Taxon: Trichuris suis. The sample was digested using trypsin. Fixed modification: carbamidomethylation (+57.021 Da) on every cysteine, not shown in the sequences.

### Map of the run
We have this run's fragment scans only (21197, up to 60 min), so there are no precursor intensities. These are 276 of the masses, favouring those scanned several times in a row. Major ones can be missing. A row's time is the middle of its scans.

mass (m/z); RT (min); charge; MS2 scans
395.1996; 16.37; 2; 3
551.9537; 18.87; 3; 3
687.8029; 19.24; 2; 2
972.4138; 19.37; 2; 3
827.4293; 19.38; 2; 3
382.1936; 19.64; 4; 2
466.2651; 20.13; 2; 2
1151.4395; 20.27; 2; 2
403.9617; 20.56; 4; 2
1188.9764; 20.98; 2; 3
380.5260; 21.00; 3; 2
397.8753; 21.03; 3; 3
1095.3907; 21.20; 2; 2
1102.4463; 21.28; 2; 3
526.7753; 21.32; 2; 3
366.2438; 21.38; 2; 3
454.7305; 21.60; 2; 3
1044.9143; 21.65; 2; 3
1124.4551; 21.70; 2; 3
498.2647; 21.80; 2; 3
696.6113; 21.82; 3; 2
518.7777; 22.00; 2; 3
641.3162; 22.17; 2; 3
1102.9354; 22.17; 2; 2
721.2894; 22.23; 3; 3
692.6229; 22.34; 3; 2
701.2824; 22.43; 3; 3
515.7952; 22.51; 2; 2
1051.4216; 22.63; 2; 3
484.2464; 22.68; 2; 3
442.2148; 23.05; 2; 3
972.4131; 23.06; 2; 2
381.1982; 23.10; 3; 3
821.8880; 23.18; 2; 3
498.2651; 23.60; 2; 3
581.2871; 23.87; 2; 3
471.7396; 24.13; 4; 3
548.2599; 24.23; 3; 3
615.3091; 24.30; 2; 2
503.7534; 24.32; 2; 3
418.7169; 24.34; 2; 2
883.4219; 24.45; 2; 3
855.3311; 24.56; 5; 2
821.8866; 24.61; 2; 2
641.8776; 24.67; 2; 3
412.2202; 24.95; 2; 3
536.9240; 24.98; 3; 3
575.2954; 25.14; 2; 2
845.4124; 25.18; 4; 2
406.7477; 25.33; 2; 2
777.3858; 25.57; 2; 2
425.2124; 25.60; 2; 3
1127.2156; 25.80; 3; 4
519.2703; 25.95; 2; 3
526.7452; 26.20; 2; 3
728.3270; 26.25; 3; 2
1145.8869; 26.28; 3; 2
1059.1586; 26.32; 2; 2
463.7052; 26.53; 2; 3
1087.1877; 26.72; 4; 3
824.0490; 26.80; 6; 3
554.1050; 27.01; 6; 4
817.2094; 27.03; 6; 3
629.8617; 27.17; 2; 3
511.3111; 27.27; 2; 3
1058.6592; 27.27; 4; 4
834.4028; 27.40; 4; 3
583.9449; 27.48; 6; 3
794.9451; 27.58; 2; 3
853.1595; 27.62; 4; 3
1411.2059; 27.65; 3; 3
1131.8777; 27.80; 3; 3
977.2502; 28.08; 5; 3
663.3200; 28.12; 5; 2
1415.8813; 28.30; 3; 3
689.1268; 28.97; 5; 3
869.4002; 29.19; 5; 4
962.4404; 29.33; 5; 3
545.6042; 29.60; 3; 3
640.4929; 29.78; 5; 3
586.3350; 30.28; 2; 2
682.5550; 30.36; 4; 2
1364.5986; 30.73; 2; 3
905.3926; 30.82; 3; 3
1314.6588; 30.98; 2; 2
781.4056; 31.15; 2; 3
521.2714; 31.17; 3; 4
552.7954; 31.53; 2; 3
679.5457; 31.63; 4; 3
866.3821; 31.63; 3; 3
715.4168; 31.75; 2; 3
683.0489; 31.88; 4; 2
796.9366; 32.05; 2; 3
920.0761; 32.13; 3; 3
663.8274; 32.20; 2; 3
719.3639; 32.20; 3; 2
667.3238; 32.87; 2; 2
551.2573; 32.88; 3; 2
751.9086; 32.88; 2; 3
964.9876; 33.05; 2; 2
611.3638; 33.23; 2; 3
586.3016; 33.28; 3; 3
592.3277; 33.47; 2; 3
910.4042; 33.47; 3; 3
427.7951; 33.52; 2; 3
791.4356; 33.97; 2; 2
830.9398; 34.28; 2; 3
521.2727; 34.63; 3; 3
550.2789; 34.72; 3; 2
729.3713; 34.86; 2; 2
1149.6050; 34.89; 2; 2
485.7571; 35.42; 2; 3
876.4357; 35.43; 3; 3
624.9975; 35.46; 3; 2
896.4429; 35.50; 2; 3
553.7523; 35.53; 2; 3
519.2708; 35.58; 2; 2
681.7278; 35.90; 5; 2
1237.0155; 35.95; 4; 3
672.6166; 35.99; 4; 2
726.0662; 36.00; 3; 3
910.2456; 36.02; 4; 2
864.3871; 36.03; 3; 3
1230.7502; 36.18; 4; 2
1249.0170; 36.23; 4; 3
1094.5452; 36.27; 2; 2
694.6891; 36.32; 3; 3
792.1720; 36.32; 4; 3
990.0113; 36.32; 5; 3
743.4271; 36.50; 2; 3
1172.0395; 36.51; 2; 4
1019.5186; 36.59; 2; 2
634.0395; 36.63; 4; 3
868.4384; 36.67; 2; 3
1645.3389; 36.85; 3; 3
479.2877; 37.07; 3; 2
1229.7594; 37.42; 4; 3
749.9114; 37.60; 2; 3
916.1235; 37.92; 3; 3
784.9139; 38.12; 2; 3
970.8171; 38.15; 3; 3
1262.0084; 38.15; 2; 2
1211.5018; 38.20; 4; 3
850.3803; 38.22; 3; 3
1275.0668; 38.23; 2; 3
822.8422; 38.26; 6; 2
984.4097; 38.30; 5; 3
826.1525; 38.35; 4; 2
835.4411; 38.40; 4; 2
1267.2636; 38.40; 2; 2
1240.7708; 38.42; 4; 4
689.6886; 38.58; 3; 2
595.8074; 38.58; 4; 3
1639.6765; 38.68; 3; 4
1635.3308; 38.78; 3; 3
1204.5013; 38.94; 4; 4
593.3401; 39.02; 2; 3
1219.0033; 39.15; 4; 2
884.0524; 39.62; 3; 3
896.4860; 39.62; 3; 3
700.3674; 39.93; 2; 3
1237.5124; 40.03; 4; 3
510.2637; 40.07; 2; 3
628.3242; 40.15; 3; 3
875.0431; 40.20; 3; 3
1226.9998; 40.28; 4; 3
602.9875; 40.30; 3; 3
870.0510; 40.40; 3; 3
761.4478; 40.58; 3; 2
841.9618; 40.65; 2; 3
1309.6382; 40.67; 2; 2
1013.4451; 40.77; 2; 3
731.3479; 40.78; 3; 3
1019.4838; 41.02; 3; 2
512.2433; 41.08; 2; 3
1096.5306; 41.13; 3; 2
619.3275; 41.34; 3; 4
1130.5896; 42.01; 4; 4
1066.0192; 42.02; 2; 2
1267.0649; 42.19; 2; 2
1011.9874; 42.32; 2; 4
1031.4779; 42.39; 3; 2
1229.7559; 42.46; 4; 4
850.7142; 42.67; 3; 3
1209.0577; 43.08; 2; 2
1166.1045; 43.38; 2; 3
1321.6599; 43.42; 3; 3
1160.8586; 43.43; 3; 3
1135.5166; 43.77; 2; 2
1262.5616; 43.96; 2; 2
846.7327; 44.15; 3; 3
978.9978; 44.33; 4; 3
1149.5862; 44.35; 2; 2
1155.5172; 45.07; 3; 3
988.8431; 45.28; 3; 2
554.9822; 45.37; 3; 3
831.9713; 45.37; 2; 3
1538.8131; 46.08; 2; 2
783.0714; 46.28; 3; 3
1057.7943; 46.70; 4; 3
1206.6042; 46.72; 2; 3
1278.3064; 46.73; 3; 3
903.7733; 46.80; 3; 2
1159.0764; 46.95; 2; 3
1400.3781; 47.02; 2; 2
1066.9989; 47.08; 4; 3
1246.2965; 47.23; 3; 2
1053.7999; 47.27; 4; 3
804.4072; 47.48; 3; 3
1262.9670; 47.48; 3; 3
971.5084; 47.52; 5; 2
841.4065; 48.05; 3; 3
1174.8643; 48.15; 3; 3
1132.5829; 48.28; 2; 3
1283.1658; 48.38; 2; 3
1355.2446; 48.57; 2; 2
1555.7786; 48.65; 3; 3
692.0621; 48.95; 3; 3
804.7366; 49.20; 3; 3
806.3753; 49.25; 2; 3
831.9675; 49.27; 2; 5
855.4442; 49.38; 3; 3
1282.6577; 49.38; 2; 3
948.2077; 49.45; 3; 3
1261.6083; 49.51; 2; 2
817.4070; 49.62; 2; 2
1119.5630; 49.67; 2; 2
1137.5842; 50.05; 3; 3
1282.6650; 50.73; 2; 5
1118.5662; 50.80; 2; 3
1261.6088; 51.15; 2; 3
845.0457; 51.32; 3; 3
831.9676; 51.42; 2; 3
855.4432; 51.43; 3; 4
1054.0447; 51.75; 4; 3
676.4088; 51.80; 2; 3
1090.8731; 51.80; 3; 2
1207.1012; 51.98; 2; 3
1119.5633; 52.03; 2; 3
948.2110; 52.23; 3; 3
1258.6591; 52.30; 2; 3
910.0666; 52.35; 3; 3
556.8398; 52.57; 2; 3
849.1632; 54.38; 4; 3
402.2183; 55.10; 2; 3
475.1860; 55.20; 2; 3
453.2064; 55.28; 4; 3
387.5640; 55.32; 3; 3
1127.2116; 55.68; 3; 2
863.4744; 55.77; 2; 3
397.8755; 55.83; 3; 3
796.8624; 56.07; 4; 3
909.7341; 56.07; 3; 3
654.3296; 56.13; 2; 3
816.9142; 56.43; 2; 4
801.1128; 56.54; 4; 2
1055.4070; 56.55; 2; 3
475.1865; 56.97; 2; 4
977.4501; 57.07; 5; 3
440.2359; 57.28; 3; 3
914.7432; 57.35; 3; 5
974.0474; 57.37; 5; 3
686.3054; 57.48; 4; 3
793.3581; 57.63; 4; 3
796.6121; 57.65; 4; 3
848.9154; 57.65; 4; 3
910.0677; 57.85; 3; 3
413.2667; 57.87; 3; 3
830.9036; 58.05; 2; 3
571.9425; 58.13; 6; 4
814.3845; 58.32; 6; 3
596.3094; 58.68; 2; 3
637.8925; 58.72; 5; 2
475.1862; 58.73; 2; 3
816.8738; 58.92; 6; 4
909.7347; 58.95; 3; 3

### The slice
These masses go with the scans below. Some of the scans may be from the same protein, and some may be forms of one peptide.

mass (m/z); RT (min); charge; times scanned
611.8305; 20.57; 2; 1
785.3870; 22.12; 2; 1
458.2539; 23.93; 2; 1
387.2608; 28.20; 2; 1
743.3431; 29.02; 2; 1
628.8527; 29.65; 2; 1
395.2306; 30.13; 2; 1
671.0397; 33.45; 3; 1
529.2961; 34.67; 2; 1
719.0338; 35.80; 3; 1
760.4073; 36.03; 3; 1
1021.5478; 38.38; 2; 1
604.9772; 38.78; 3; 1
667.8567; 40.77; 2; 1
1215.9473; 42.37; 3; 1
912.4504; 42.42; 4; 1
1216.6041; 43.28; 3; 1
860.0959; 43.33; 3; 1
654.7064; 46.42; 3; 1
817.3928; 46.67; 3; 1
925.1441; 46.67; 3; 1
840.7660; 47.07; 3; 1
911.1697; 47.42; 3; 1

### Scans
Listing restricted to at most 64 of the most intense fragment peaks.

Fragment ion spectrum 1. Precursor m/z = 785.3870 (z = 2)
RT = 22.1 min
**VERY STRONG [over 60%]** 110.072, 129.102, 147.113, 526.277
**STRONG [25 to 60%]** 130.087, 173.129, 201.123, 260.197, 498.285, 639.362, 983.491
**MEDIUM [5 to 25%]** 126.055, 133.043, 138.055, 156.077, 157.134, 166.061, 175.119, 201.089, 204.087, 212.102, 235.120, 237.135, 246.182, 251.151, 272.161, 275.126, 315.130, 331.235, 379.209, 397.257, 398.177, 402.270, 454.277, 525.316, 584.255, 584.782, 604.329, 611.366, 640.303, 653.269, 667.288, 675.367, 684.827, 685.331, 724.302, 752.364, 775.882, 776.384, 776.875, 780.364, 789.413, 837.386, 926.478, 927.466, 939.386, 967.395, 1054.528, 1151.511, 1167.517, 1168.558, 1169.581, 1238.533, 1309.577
Candidate: SLAENAGHNASDAALK isolated at M+1
Est. probability: 0.99
Lower-ranked matches: none
From: T-complex protein 1, zeta subunit (M513_00736, A0A085N6P5)
Identified fragments: H immonium 110.072, y1-H2O 129.102, y1-NH3 130.087, y1 147.113, a2 173.129, AE internal 201.089, b2 201.123, y2 260.197, b3 272.161, AEN internal 315.130, y3 331.235, y4 402.270, b12++ 584.255, y12++ 584.782, y6 604.329, y13-H2O++ 640.303, y7 675.367, y14++ 684.827, y14++ isotope 685.331, a8 752.364, precursor-H2O++ 775.882, precursor-H2O++ isotope 776.384, b8 780.364, y8 789.413, y9 926.478, y10 983.491, y11 1054.528, b12 1167.517, y12 1168.558, b13 1238.533, b14 1309.577

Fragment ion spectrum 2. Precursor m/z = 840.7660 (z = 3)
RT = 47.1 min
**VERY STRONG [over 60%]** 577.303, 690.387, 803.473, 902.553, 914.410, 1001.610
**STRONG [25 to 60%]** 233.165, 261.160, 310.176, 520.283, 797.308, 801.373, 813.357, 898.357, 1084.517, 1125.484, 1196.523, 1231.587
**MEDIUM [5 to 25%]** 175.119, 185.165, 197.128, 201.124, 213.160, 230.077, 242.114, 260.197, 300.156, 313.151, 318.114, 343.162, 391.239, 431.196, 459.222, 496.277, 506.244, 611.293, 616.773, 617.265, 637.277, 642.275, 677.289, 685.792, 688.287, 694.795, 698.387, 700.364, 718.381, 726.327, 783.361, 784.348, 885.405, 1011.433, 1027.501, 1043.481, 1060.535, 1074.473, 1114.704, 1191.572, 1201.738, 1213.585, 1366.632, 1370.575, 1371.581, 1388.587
Candidate: ASTAQNDITGDGTSSIVVLIGEMLK
Est. probability: 0.99
Lower-ranked matches: none
From: T-complex protein 1, zeta subunit (M513_00736, A0A085N6P5)
Identified fragments: IV-CO internal 185.165, SI internal 201.124, IV internal 213.160, ND internal 230.077, b3-H2O 242.114, y2 260.197, IGE internal 300.156, b4-H2O 313.151, GEM internal 318.114, NDI internal 343.162, y3 391.239, IGEM internal 431.196, b5 459.222, y4 520.283, y5 577.303, b7 688.287, y6 690.387, b8-H2O 783.361, b8-NH3 784.348, b8 801.373, y7 803.473, b9-NH3 885.405, y8 902.553, y9 1001.610, b11 1074.473, y10 1114.704, y11 1201.738, b15-H2O 1388.587
Probable co-eluting peptide: FLESAGLIDNMVFGITSDDSVYK, 3+, precursor 841.08. Ions: b2 261.160, y2 310.176, y4 496.277, b7 718.381, y8 914.410, y9 1027.501, b10 1060.535, y10 1084.517, b11 1191.572, y11 1231.587

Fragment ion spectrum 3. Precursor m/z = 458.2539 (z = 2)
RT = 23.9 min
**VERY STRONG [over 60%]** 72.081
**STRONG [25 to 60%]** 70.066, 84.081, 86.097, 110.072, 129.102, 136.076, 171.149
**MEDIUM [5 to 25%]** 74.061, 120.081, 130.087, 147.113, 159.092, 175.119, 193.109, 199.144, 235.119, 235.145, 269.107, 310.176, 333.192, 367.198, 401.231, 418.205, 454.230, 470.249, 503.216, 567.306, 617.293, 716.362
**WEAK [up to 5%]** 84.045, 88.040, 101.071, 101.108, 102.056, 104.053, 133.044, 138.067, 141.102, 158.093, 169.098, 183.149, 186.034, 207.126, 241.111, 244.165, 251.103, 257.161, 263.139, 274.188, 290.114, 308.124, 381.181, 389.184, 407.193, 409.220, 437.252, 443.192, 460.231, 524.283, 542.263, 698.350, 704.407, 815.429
Candidate: VVVYSGYK isolated at M+1
Est. probability: 0.99
Lower-ranked matches: none
From: BPTI/Kunitz inhibitor domain-containing protein (M514_09246, A0A085NLD9)
Identified fragments: V immonium 72.081, K-NH3 immonium 84.081, K immonium 101.108, y1-H2O 129.102, y1-NH3 130.087, Y immonium 136.076, y1 147.113, a2 171.149, b2 199.144, VY-CO internal 235.145, YS internal 251.103, VY internal 263.139, YSG-H2O internal 290.114, YSG internal 308.124, y2 310.176, y3 367.198, VYSG internal 407.193, y4 454.230, y5 617.293, y6-H2O 698.350, y6 716.362, y7 815.429

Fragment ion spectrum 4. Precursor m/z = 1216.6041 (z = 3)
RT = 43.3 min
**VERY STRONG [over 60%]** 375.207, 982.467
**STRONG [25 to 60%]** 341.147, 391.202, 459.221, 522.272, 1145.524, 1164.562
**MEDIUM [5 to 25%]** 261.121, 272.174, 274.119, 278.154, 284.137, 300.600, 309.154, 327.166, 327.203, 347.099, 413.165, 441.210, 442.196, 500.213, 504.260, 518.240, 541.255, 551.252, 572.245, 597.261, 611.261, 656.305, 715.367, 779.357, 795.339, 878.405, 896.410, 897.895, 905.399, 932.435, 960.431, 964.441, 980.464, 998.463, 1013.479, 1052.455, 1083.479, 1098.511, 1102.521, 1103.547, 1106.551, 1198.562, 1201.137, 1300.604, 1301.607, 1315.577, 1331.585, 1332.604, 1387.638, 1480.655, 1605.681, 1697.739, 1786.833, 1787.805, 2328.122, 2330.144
Candidate: AFVQQLSETN(+0.98)TVPLFLAGDLNSPSHLDWTTDTK isolated at M+1
Est. probability: 0.30
Lower-ranked matches: AFVQQ(+0.98)LSETNTVPLFLAGDLNSPSHLDWTTDTK isolated at M+1 (0.10); AFVQ(+0.98)QLSETNTVPLFLAGDLNSPSHLDWTTDTK isolated at M+1 (0.05); AFVQQLSETNTVPLFLAGDLNSPSHLDWTTDTK isolated at M+2 (0.05)
From: BPTI/Kunitz inhibitor domain-containing protein (M514_09246, A0A085NLD9), if the peptide is right
Identified fragments (best match): y9-H2O 1098.511, y21++ 1164.562, y11 1300.604, b12-H2O 1301.607, y12 1387.638, y16 1786.833, y21 2328.122, b22-NH3 2330.144

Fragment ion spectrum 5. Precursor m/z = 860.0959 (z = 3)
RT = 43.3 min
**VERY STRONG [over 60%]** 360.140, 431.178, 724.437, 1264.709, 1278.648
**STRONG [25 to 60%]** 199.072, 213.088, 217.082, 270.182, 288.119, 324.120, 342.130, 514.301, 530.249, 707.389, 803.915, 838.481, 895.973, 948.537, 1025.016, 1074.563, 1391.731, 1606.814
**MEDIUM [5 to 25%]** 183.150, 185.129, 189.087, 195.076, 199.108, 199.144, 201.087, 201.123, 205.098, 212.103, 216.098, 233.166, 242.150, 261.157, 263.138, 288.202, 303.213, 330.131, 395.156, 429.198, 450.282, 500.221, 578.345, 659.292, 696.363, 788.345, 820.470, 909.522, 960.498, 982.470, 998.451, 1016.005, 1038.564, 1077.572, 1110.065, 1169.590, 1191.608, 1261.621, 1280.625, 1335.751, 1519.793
Candidate: (+42.01)-TSEAVEEALSQLSNEQIEQFRK
Est. probability: 0.99
Lower-ranked matches: none
From: EF-hand domain-containing protein (M513_02767, A0A085NH11)
Identified fragments: AL internal 185.129, SE-CO internal 189.087, SE-H2O internal 199.072, EA internal 201.087, LS internal 201.123, b2-H2O 213.088, SQ internal 216.098, SE internal 217.082, QL internal 242.150, SEA internal 288.119, y2 303.213, EEA internal 330.131, b3-H2O 342.130, b3 360.140, EAVE internal 429.198, b4 431.178, y3 450.282, b5 530.249, y4 578.345, b6 659.292, y11++ 696.363, y5 707.389, b7 788.345, y13++ 803.915, y6 820.470, y15++ 895.973, y7 948.537, y16++ 960.498, y17-H2O++ 1016.005, y17++ 1025.016, y18++ 1074.563, y8 1077.572, y19++ 1110.065, y9 1191.608, y10-NH3 1261.621, y10 1278.648, y11 1391.731, y12 1519.793, y13 1606.814

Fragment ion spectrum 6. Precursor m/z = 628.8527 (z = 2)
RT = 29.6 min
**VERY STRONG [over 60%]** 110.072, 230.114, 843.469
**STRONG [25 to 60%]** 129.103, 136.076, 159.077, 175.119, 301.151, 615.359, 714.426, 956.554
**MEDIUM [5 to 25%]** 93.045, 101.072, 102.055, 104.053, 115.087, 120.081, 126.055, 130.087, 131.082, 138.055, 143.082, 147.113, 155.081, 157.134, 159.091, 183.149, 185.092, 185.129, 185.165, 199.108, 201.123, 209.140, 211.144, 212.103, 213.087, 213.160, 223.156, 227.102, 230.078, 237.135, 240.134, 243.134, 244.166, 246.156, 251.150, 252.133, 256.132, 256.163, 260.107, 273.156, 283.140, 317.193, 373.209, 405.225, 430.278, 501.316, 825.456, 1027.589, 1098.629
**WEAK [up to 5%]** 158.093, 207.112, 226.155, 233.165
Candidate: SAAALEVNALAAR
Est. probability: 0.99
Lower-ranked matches: none
From: T-complex protein 1, zeta subunit (M513_00736, A0A085N6P5)
Identified fragments: E immonium 102.055, AA-CO internal 115.087, a2 131.082, AA internal 143.082, AL-CO internal 157.134, y1-NH3 158.093, b2 159.077, y1 175.119, AL internal 185.129, b3-H2O 212.103, b3 230.114, LE internal 243.134, y2 246.156, a4 273.156, b4-H2O 283.140, b4 301.151, y3 317.193, y4 430.278, y5 501.316, y6 615.359, y7 714.426, y8-H2O 825.456, y8 843.469, y9 956.554, y10 1027.589, y11 1098.629

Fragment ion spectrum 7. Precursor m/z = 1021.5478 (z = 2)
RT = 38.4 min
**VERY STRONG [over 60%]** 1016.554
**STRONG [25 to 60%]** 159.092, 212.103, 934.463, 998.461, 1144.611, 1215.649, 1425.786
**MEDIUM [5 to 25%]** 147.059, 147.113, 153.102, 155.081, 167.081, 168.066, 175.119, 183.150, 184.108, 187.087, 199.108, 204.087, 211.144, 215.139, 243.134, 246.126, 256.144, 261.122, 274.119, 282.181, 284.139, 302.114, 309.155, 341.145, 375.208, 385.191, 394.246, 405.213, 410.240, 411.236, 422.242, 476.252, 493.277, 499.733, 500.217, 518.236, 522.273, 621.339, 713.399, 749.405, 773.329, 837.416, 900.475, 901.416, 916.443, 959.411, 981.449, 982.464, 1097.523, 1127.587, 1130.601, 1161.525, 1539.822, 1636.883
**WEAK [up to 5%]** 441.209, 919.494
Candidate: EIYPNPLAQPGLTWSTVR
Est. probability: 0.90
Lower-ranked matches: none
From: BPTI/Kunitz inhibitor domain-containing protein (M514_09246, A0A085NLD9)
Identified fragments: PG internal 155.081, W immonium 159.092, y1 175.119, PL-CO internal 183.150, PN-CO internal 184.108, PL internal 211.144, PN internal 212.103, a2 215.139, b2 243.134, YP internal 261.122, WS internal 274.119, PLA internal 282.181, PNP internal 309.155, PLAQ internal 410.240, PNPL internal 422.242, PNPLA internal 493.277, PNPLAQ internal 621.339, y13++ 713.399, y16++ 900.475, y8 919.494, y9 1016.554, y10-NH3 1127.587, y10 1144.611, y11 1215.649, y13 1425.786, y14 1539.822, y15 1636.883

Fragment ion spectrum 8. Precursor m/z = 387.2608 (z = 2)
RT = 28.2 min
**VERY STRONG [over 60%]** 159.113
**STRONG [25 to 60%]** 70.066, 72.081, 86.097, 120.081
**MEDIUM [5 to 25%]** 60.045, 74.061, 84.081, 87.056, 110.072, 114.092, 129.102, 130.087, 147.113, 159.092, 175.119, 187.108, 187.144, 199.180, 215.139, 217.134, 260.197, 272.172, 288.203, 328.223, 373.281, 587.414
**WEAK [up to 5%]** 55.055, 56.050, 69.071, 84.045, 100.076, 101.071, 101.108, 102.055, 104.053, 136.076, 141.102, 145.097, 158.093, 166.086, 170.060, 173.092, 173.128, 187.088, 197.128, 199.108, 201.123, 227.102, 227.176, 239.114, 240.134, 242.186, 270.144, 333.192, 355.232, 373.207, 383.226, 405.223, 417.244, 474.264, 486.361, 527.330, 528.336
Candidate: SVTILIK
Est. probability: 0.98
Lower-ranked matches: none
From: T-complex protein 1, zeta subunit (M513_00736, A0A085N6P5)
Identified fragments: a1 60.045, V immonium 72.081, T immonium 74.061, K-NH3 immonium 84.081, L/I immonium 86.097, K immonium 101.108, y1-H2O 129.102, y1-NH3 130.087, y1 147.113, a2 159.113, VT-CO internal 173.128, b2 187.108, TI-CO internal 187.144, TI-H2O internal 197.128, IL-CO internal 199.180, VT internal 201.123, TI internal 215.139, IL internal 227.176, y2-H2O 242.186, y2 260.197, b3-H2O 270.144, TIL internal 328.223, y3 373.281, b4-H2O 383.226, y4 486.361, y5 587.414

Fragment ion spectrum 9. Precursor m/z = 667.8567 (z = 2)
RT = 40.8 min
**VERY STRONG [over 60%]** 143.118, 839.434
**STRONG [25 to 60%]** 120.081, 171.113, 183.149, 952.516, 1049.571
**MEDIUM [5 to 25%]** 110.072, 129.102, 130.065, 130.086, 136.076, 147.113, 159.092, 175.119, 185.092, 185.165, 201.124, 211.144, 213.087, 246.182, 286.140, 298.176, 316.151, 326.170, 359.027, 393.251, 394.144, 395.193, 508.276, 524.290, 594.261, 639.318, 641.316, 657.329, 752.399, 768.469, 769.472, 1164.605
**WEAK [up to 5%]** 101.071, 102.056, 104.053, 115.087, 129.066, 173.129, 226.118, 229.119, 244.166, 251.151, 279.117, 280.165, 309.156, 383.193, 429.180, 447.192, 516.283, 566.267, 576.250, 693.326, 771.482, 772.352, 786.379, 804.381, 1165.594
Candidate: GIDPLSLDMFVK
Est. probability: 0.99
Lower-ranked matches: none
From: T-complex protein 1, zeta subunit (M513_00736, A0A085N6P5)
Identified fragments: M immonium 104.053, F immonium 120.081, y1-H2O 129.102, y1-NH3 130.086, a2 143.118, y1 147.113, b2 171.113, LS-CO internal 173.129, PL-CO internal 183.149, DP-CO internal 185.092, LS internal 201.124, PL internal 211.144, DP internal 213.087, ID internal 229.119, y2 246.182, MF internal 279.117, PLS-H2O internal 280.165, b3 286.140, PLS internal 298.176, SLD internal 316.151, IDP internal 326.170, b4 383.193, y3 393.251, DMF internal 394.144, SLDM internal 447.192, y9-H2O++ 516.283, y4 524.290, y5 639.318, PLSLDM internal 657.329, y6 752.399, y7 839.434, y8 952.516, y9 1049.571, y10 1164.605

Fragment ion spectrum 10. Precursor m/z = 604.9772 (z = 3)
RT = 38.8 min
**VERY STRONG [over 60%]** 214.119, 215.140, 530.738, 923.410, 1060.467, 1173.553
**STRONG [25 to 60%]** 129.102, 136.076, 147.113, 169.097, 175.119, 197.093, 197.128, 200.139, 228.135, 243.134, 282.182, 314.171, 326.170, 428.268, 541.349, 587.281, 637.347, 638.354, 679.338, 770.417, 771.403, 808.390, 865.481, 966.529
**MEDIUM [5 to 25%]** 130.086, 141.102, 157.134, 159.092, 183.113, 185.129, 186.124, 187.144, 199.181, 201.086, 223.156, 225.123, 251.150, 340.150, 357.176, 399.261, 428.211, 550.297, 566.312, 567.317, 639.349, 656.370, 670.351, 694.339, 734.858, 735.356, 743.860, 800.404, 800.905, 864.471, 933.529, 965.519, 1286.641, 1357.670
Candidate: VNLEAILHDEERDFI
Est. probability: 0.99
Lower-ranked matches: none
From: Transthyretin-like family protein (M513_10504, A0A085LUK3)
Identified fragments: a2 186.124, b2-NH3 197.093, b2 214.119, LEA internal 314.171, NLE internal 357.176, NLEA internal 428.211, y8++ 530.738, y4 550.297, y9++ 587.281, y5 679.338, y12-H2O++ 734.858, y12-NH3++ 735.356, y12++ 743.860, y13++ 800.404, y13++ isotope 800.905, y6 808.390, y7 923.410, y8 1060.467, y9 1173.553, y10 1286.641, y11 1357.670

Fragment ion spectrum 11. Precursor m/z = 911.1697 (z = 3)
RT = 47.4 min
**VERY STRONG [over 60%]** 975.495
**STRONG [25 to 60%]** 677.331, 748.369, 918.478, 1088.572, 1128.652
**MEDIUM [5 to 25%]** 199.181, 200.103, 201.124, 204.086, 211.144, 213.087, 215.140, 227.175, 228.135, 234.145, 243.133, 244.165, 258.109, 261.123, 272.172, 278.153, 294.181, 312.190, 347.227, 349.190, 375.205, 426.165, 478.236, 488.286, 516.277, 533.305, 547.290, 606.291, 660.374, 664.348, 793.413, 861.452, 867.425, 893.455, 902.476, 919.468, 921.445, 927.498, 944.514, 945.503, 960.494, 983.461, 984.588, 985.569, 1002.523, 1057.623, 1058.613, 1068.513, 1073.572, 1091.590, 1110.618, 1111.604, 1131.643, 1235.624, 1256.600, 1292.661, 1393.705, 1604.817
Candidate: LLSFQALGNLAPITGFIGGLAAQEAMK
Est. probability: 0.99
Lower-ranked matches: none
From: E1 ubiquitin-activating enzyme (M513_06761, A0A085M584)
Identified fragments: a2 199.181, QA internal 200.103, LS internal 201.124, PI internal 211.144, IT internal 215.140, b2 227.175, NL internal 228.135, QE internal 258.109, y2-NH3 261.123, y2 278.153, PIT-H2O internal 294.181, PIT internal 312.190, y3 349.190, GFIG internal 375.205, y4 478.236, y5 606.291, b6 660.374, y6 677.331, y7 748.369, y16-H2O++ 793.413, y8 861.452, y9 918.478, b9-NH3 927.498, b9 944.514, y10 975.495, b10 1057.623, y11 1088.572, b11-H2O 1110.618, b11-NH3 1111.604, b11 1128.652, y12 1235.624, y13 1292.661, y14 1393.705

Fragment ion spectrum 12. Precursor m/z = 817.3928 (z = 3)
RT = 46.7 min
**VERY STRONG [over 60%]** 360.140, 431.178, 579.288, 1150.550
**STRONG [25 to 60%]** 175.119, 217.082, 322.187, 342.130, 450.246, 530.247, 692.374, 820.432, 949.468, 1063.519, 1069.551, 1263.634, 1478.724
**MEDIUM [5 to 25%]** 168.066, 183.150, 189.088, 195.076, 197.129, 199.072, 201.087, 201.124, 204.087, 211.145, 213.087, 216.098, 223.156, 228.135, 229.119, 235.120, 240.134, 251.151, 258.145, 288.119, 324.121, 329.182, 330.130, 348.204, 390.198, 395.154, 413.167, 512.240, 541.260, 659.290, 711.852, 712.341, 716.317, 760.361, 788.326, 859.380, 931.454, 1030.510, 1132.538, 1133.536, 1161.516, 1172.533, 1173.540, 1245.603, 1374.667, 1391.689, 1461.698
Compared with scan 5, this peptide measures about 128.11 Da lighter. Shared peaks include scan 5's b3, b4, b5, b6 and b7. Shifted by that mass: scan 5's y4 to 450.246 (y3 here), y5 to 579.288 (y4 here), y6 to 692.374 (y5 here), y7 to 820.432 (y6 here), y8 to 949.468 (y7 here).
Candidate: (+42.01)-TSEAVEEALSQLSNEQIEQFR
Est. probability: 0.99
Lower-ranked matches: none
From: EF-hand domain-containing protein (M513_02767, A0A085NH11)
Identified fragments: y1 175.119, SE-CO internal 189.088, SE-H2O internal 199.072, EA internal 201.087, LS internal 201.124, b2-H2O 213.087, SQ internal 216.098, SE internal 217.082, VE internal 229.119, SEA internal 288.119, y2 322.187, LSQ internal 329.182, EEA internal 330.130, b3-H2O 342.130, b3 360.140, b4-H2O 413.167, b4 431.178, y3 450.246, b5-H2O 512.240, b5 530.247, y4 579.288, b6 659.290, y5 692.374, b7 788.326, y6 820.432, y7 949.468, y8 1063.519, y9-H2O 1132.538, y9 1150.550, y10 1263.634, y11-NH3 1374.667, y11 1391.689, y12-NH3 1461.698, y12 1478.724

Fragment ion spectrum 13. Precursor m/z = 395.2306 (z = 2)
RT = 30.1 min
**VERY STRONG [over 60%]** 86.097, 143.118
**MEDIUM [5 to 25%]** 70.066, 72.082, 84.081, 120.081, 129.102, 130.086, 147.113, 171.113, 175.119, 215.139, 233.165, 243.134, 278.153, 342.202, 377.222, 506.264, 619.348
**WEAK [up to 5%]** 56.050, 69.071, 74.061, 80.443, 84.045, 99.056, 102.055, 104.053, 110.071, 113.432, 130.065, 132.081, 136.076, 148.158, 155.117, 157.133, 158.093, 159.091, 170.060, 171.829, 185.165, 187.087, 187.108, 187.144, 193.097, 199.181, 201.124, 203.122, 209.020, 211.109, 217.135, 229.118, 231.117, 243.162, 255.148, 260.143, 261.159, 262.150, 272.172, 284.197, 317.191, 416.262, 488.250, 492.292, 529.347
Candidate: GLLEVMK
Est. probability: 0.98
Lower-ranked matches: none
From: T-complex protein 1, zeta subunit (M513_00736, A0A085N6P5)
Identified fragments: V immonium 72.082, E-H2O immonium 84.045, K-NH3 immonium 84.081, L/I immonium 86.097, E immonium 102.055, M immonium 104.053, y1-H2O 129.102, y1-NH3 130.086, a2 143.118, y1 147.113, b2 171.113, EV-CO internal 201.124, VM-CO internal 203.122, EV-H2O internal 211.109, LE-CO internal 215.139, EV internal 229.118, VM internal 231.117, LE internal 243.134, y2-H2O 260.143, y2 278.153, b3 284.197, LEV internal 342.202, y3 377.222, y4-H2O 488.250, y4 506.264, y5 619.348

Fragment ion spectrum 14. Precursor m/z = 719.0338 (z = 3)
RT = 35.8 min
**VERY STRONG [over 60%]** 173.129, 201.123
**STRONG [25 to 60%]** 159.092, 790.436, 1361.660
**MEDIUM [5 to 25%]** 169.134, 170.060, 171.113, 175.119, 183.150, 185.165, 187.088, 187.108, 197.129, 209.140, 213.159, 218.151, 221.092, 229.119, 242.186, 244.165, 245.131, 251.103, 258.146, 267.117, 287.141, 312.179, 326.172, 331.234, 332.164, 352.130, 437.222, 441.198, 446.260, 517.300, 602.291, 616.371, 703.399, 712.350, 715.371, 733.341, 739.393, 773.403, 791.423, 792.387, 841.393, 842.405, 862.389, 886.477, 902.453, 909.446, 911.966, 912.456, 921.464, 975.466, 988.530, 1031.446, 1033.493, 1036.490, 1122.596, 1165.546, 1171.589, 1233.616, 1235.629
Candidate: SLMYGLKPVEDMSSVADIAK isolated at M+1
Est. probability: 0.99
Lower-ranked matches: none
From: E1 ubiquitin-activating enzyme (M513_06761, A0A085M584)
Identified fragments: PV-CO internal 169.134, GL internal 171.113, a2 173.129, SV internal 187.108, PV internal 197.129, b2 201.123, y2 218.151, YG internal 221.092, VE internal 229.119, LK internal 242.186, LM internal 245.131, SVA internal 258.146, PVE internal 326.172, y3 331.234, b3 332.164, MYG internal 352.130, PVED internal 441.198, y4 446.260, y5 517.300, y6 616.371, y7 703.399, y8-NH3 773.403, y8 790.436, y17++ 911.966, y9 921.464, y10 1036.490, y11 1165.546, b11 1233.616, y13 1361.660

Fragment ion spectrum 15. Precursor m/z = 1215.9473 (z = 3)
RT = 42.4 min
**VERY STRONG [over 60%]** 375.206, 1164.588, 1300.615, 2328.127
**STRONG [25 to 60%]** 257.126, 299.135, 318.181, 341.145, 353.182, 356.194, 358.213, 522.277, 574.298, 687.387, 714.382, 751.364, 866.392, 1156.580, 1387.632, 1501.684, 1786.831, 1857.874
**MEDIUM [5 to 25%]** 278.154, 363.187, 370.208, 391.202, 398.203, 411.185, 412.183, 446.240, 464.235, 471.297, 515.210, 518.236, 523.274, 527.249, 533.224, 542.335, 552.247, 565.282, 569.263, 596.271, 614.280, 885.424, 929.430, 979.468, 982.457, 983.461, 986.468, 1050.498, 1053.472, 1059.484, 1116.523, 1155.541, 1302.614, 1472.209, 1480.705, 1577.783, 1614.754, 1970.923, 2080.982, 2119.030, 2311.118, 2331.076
Candidate: AFVQQLSETNTVPLFLAGDLNSPSHLDWTTDTK
Est. probability: 0.90
Lower-ranked matches: none
From: BPTI/Kunitz inhibitor domain-containing protein (M514_09246, A0A085NLD9)
Identified fragments: QQ internal 257.126, NSP internal 299.135, b3 318.181, VQQ internal 356.194, PLF internal 358.213, y3 363.187, QQL internal 370.208, b4 446.240, y4 464.235, PLFL internal 471.297, PLFLA internal 542.335, y5 565.282, b5 574.298, b6 687.387, y6 751.364, y7 866.392, y17++ 929.430, y8 979.468, y19-H2O++ 1050.498, y9 1116.523, y21++ 1164.588, y11 1300.615, y12 1387.632, y13 1501.684, y14 1614.754, y16 1786.831, y17 1857.874, y18 1970.923, y21-NH3 2311.118, y21 2328.127

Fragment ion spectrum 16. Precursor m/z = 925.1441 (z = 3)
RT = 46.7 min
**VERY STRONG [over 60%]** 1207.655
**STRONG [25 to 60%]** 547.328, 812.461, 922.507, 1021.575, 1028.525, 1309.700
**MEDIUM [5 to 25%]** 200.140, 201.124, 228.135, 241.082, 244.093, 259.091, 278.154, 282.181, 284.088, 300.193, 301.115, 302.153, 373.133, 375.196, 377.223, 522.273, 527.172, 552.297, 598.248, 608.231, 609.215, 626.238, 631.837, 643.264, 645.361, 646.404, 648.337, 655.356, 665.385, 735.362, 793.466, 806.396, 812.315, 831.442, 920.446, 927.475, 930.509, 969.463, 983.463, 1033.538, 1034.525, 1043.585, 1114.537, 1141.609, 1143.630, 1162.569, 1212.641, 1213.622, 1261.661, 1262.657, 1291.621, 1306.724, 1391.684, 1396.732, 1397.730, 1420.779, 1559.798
Candidate: VQNLADAEQIVSIVEELNASASDSLR isolated at M+2
Est. probability: 0.90
Lower-ranked matches: none
From: E1 ubiquitin-activating enzyme (M513_06761, A0A085M584)
Identified fragments: a2 200.140, b2 228.135, y6 648.337, y7 735.362, y8 806.396, y9 920.446, b9 969.463, y10 1033.538, y21-H2O++ 1114.537, y11 1162.569, y12 1291.621

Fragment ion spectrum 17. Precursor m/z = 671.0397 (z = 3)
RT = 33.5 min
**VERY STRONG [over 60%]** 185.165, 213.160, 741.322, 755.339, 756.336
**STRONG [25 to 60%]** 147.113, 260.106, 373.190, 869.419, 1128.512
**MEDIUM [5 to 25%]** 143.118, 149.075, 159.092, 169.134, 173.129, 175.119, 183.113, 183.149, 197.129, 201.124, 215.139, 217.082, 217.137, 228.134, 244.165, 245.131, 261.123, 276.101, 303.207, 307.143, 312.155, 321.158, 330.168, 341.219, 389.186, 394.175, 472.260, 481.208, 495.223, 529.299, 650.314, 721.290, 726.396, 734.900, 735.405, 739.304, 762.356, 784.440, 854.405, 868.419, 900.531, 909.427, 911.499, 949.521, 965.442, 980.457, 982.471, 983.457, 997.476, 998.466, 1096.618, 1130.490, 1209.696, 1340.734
Candidate: ISELVQMISNRPIPEGVK isolated at M+1
Est. probability: 0.99
Lower-ranked matches: none
From: E1 ubiquitin-activating enzyme (M513_06761, A0A085M584)
Identified fragments: y1 147.113, a2 173.129, b2-H2O 183.113, b2 201.124, y3 303.207, b3-H2O 312.155, b3 330.168, y5 529.299, y13-NH3++ 726.396, y13++ 734.900, y13++ isotope 735.405, y14++ 784.440, y10 1096.618, y11 1209.696, y12 1340.734

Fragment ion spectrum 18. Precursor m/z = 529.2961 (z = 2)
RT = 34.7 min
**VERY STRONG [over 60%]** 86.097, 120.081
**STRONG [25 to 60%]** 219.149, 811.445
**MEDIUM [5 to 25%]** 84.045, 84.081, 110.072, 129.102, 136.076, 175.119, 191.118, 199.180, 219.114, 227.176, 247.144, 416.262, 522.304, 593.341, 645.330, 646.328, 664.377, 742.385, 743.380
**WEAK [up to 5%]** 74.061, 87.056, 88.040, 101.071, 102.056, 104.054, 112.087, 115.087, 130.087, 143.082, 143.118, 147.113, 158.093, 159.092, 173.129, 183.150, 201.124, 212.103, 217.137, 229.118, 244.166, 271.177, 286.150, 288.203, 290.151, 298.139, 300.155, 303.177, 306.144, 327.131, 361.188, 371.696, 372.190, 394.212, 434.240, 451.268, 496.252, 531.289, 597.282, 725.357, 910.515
Candidate: FVFAAAYLR
Est. probability: 0.99
Lower-ranked matches: none
From: E1 ubiquitin-activating enzyme (M513_06761, A0A085M584)
Identified fragments: L/I immonium 86.097, R-NH3 immonium 112.087, AA-CO internal 115.087, F immonium 120.081, Y immonium 136.076, AA internal 143.082, y1-NH3 158.093, y1 175.119, FA-CO internal 191.118, FA internal 219.114, a2 219.149, b2 247.144, y2-NH3 271.177, y2 288.203, FAA internal 290.151, AAY internal 306.144, FAAA internal 361.188, b3 394.212, y3-NH3 434.240, y3 451.268, y4 522.304, y5 593.341, y6 664.377, y7 811.445, y8 910.515

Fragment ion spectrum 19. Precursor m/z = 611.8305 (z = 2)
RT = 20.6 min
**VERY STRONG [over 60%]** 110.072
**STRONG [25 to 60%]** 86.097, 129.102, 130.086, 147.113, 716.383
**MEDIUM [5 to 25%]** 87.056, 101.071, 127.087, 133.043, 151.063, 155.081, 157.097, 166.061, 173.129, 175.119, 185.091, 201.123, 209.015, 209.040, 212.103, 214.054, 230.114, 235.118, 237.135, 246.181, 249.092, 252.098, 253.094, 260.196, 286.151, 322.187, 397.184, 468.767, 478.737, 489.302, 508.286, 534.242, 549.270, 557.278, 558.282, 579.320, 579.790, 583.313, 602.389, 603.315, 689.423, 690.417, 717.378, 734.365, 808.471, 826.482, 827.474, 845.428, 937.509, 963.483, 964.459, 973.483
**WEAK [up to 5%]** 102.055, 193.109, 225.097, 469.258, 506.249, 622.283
Candidate: GPNQHSITQIK
Est. probability: 0.99
Lower-ranked matches: none
From: T-complex protein 1, zeta subunit (M513_00736, A0A085N6P5)
Identified fragments: L/I immonium 86.097, N immonium 87.056, Q immonium 101.071, H immonium 110.072, a2 127.087, y1-H2O 129.102, y1-NH3 130.086, y1 147.113, b2 155.081, SI-CO internal 173.129, SI internal 201.123, PN internal 212.103, HS internal 225.097, TQ internal 230.114, b3-NH3 252.098, y2 260.196, b4 397.184, y8-H2O++ 468.767, y8-NH3++ 469.258, y4 489.302, a5 506.249, b5 534.242, y10++ 583.313, y5 602.389, precursor-NH3++ 603.315, y6 689.423, b7 734.365, y7-H2O 808.471, y7 826.482, y8-NH3 937.509, b9 963.483

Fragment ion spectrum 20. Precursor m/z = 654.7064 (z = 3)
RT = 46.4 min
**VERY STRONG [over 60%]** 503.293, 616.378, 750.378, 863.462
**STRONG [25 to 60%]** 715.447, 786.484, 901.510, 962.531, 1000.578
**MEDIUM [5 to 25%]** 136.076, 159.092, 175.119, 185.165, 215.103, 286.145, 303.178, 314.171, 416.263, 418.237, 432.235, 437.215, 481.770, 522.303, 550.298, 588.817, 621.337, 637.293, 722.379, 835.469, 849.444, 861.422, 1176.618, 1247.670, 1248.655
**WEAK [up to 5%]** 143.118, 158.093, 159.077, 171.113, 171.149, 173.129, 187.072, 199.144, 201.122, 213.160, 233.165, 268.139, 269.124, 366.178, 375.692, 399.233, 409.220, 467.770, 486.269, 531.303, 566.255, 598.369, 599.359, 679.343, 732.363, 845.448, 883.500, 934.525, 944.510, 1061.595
Candidate: LADHLAEIVVDAVLSIQR
Est. probability: 0.99
Lower-ranked matches: none
From: T-complex protein 1, zeta subunit (M513_00736, A0A085N6P5)
Identified fragments: AV-CO internal 143.118, y1-NH3 158.093, AD-CO internal 159.077, AV internal 171.113, VV-CO internal 171.149, LS-CO internal 173.129, y1 175.119, IV-CO internal 185.165, AD internal 187.072, VV internal 199.144, LS internal 201.122, IV internal 213.160, VD internal 215.103, y2 303.178, LAE internal 314.171, DHL internal 366.178, b7++ 375.692, y3-NH3 399.233, a4 409.220, y3 416.263, b8++ 432.235, b4 437.215, b9++ 481.770, y4-NH3 486.269, y4 503.293, b10-H2O++ 522.303, b10++ 531.303, b5 550.298, b11++ 588.817, y5-H2O 598.369, y5 616.378, b6 621.337, y6 715.447, a7 722.379, b7-H2O 732.363, b7 750.378, y7 786.484, a8 835.469, b8-H2O 845.448, b8 863.462, y8-H2O 883.500, y8 901.510, b9 962.531, y9 1000.578, b10 1061.595, b11 1176.618, b12 1247.670

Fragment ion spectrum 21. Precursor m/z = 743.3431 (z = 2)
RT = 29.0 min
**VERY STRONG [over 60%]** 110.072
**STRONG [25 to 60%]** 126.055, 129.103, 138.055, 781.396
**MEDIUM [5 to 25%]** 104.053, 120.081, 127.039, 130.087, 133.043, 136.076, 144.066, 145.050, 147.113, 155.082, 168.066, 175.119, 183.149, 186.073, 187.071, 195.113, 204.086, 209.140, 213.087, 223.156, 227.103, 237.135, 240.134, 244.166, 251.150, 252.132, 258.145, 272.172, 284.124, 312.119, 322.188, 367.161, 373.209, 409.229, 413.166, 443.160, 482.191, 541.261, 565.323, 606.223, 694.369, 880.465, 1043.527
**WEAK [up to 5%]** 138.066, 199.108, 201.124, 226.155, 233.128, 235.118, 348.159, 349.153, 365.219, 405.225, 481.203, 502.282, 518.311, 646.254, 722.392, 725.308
Candidate: (-17.03)-QAEMYVSEGVHPR
Est. probability: 0.99
Lower-ranked matches: none
From: T-complex protein 1, zeta subunit (M513_00736, A0A085N6P5)
Identified fragments: M immonium 104.053, H immonium 110.072, Y immonium 136.076, a2 155.082, y1 175.119, y2 272.172, a3 284.124, b3 312.119, y3 409.229, b4 443.160, y5 565.323, b5 606.223, y6 694.369, y7 781.396, y8 880.465, y9 1043.527

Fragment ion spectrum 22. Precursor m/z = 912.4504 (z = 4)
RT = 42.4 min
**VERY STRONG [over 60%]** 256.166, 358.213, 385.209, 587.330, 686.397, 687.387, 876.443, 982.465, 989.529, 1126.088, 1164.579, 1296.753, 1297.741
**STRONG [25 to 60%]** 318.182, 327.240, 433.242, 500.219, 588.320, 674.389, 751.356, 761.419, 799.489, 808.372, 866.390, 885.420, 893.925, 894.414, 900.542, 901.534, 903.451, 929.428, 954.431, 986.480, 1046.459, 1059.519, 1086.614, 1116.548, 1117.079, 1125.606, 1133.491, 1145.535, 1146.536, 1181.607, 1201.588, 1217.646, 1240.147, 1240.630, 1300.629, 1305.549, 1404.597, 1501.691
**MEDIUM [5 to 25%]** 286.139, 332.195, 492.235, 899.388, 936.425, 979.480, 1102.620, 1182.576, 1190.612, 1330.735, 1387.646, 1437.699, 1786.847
Candidate: AFVQQLSETNTVPLFLAGDLNSPSHLDWTTDTK isolated at M+1
Est. probability: 0.65
Lower-ranked matches: AFVQQLSETN(+0.98)TVPLFLAGDLNSPSHLDWTTDTK (0.25)
From: BPTI/Kunitz inhibitor domain-containing protein (M514_09246, A0A085NLD9)
Identified fragments (best match): GDL internal 286.139, b3 318.182, FLA internal 332.195, PLF internal 358.213, b6 687.387, y6 751.356, y7 866.390, y16-NH3++ 885.420, y16++ 893.925, b8 903.451, y17++ 929.428, y8 979.480, b9-H2O 986.480, y19++ 1059.519, y9 1116.548, y21++ 1164.579, b11-H2O 1201.588, y11 1300.629, y12 1387.646, y13 1501.691, y16 1786.847

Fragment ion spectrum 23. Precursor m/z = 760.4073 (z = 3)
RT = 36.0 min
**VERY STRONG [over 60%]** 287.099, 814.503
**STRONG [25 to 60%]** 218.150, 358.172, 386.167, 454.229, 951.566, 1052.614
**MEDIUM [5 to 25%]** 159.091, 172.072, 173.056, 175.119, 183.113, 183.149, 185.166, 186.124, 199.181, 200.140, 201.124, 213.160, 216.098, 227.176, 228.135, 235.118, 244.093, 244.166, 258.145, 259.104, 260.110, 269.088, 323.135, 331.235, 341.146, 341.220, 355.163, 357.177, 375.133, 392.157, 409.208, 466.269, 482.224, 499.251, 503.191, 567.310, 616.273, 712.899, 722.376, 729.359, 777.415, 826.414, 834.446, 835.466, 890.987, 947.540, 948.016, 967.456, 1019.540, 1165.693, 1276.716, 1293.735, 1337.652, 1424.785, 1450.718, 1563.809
Candidate: DGNVLLNEMQITHPTATLIAK
Est. probability: 0.99
Lower-ranked matches: none
From: T-complex protein 1, zeta subunit (M513_00736, A0A085N6P5)
Identified fragments: GN internal 172.072, b2 173.056, VL-CO internal 185.166, LL-CO internal 199.181, y2-H2O 200.140, y2-NH3 201.124, VL internal 213.160, NE-CO internal 216.098, y2 218.150, LL internal 227.176, LN internal 228.135, HP internal 235.118, NE internal 244.093, a3 259.104, b3-H2O 269.088, b3 287.099, y3 331.235, LLN internal 341.220, LNE internal 357.177, a4 358.172, NEM internal 375.133, b4 386.167, b5-NH3 482.224, b5 499.251, NEMQ internal 503.191, y13++ 712.899, y14++ 777.415, y8 814.503, y15++ 834.446, y16++ 890.987, y17++ 947.540, y9 951.566, y10 1052.614, y11 1165.693, y12-NH3 1276.716, y13 1424.785

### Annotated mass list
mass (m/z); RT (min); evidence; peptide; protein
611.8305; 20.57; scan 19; GPNQHSITQIK; T-complex protein 1, zeta subunit (A0A085N6P5)
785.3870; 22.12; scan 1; SLAENAGHNASDAALK isolated at M+1; T-complex protein 1, zeta subunit (A0A085N6P5)
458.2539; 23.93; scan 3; VVVYSGYK isolated at M+1; BPTI/Kunitz inhibitor domain-containing protein (A0A085NLD9)
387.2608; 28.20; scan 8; SVTILIK; T-complex protein 1, zeta subunit (A0A085N6P5)
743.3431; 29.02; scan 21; (-17.03)-QAEMYVSEGVHPR; T-complex protein 1, zeta subunit (A0A085N6P5)
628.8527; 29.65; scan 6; SAAALEVNALAAR; T-complex protein 1, zeta subunit (A0A085N6P5)
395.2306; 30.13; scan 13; GLLEVMK; T-complex protein 1, zeta subunit (A0A085N6P5)
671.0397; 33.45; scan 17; ISELVQMISNRPIPEGVK isolated at M+1; E1 ubiquitin-activating enzyme (A0A085M584)
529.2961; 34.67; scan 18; FVFAAAYLR; E1 ubiquitin-activating enzyme (A0A085M584)
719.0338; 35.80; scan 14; SLMYGLKPVEDMSSVADIAK isolated at M+1; E1 ubiquitin-activating enzyme (A0A085M584)
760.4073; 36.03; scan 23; DGNVLLNEMQITHPTATLIAK; T-complex protein 1, zeta subunit (A0A085N6P5)
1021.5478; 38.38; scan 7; EIYPNPLAQPGLTWSTVR; BPTI/Kunitz inhibitor domain-containing protein (A0A085NLD9)
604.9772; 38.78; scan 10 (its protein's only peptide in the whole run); VNLEAILHDEERDFI; Transthyretin-like family protein (A0A085LUK3) (rests on one peptide)
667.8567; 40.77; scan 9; GIDPLSLDMFVK; T-complex protein 1, zeta subunit (A0A085N6P5)
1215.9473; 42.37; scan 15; AFVQQLSETNTVPLFLAGDLNSPSHLDWTTDTK; BPTI/Kunitz inhibitor domain-containing protein (A0A085NLD9)
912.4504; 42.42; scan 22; AFVQQLSETNTVPLFLAGDLNSPSHLDWTTDTK isolated at M+1 (uncertain); BPTI/Kunitz inhibitor domain-containing protein (A0A085NLD9)
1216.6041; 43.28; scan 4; AFVQQLSETN(+0.98)TVPLFLAGDLNSPSHLDWTTDTK isolated at M+1 (only a guess); BPTI/Kunitz inhibitor domain-containing protein (A0A085NLD9), if the peptide is right
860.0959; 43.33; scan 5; (+42.01)-TSEAVEEALSQLSNEQIEQFRK; EF-hand domain-containing protein (A0A085NH11)
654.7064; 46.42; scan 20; LADHLAEIVVDAVLSIQR; T-complex protein 1, zeta subunit (A0A085N6P5)
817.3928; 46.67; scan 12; (+42.01)-TSEAVEEALSQLSNEQIEQFR; EF-hand domain-containing protein (A0A085NH11)
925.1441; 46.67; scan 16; VQNLADAEQIVSIVEELNASASDSLR isolated at M+2; E1 ubiquitin-activating enzyme (A0A085M584)
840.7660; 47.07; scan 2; ASTAQNDITGDGTSSIVVLIGEMLK; T-complex protein 1, zeta subunit (A0A085N6P5)
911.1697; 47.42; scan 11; LLSFQALGNLAPITGFIGGLAAQEAMK; E1 ubiquitin-activating enzyme (A0A085M584)

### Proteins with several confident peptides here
- Scans 1, 2, 6, 8, 9, 13, 19, 20, 21 and 23: 10 peptides of T-complex protein 1, zeta subunit (M513_00736, A0A085N6P5). These scans cover residues 16-35, 59-117, 164-181, 300-311, 375-392 and 454-469 of its 534 residues.
- Scans 3, 7, 15 and 22: 3 peptides of BPTI/Kunitz inhibitor domain-containing protein (M514_09246, A0A085NLD9). These scans cover residues 1840-1872, 1899-1916 and 1948-1955 of its 1993 residues. Scan 4 may belong here too.
- Scans 5 and 12: 2 peptides of EF-hand domain-containing protein (M513_02767, A0A085NH11). These scans cover residues 2-23 of its 162 residues.
- Scans 11, 14, 16, 17 and 18: 5 peptides of E1 ubiquitin-activating enzyme (M513_06761, A0A085M584). These scans cover residues 452-477, 488-514, 871-899 and 1120-1137 of its 1168 residues.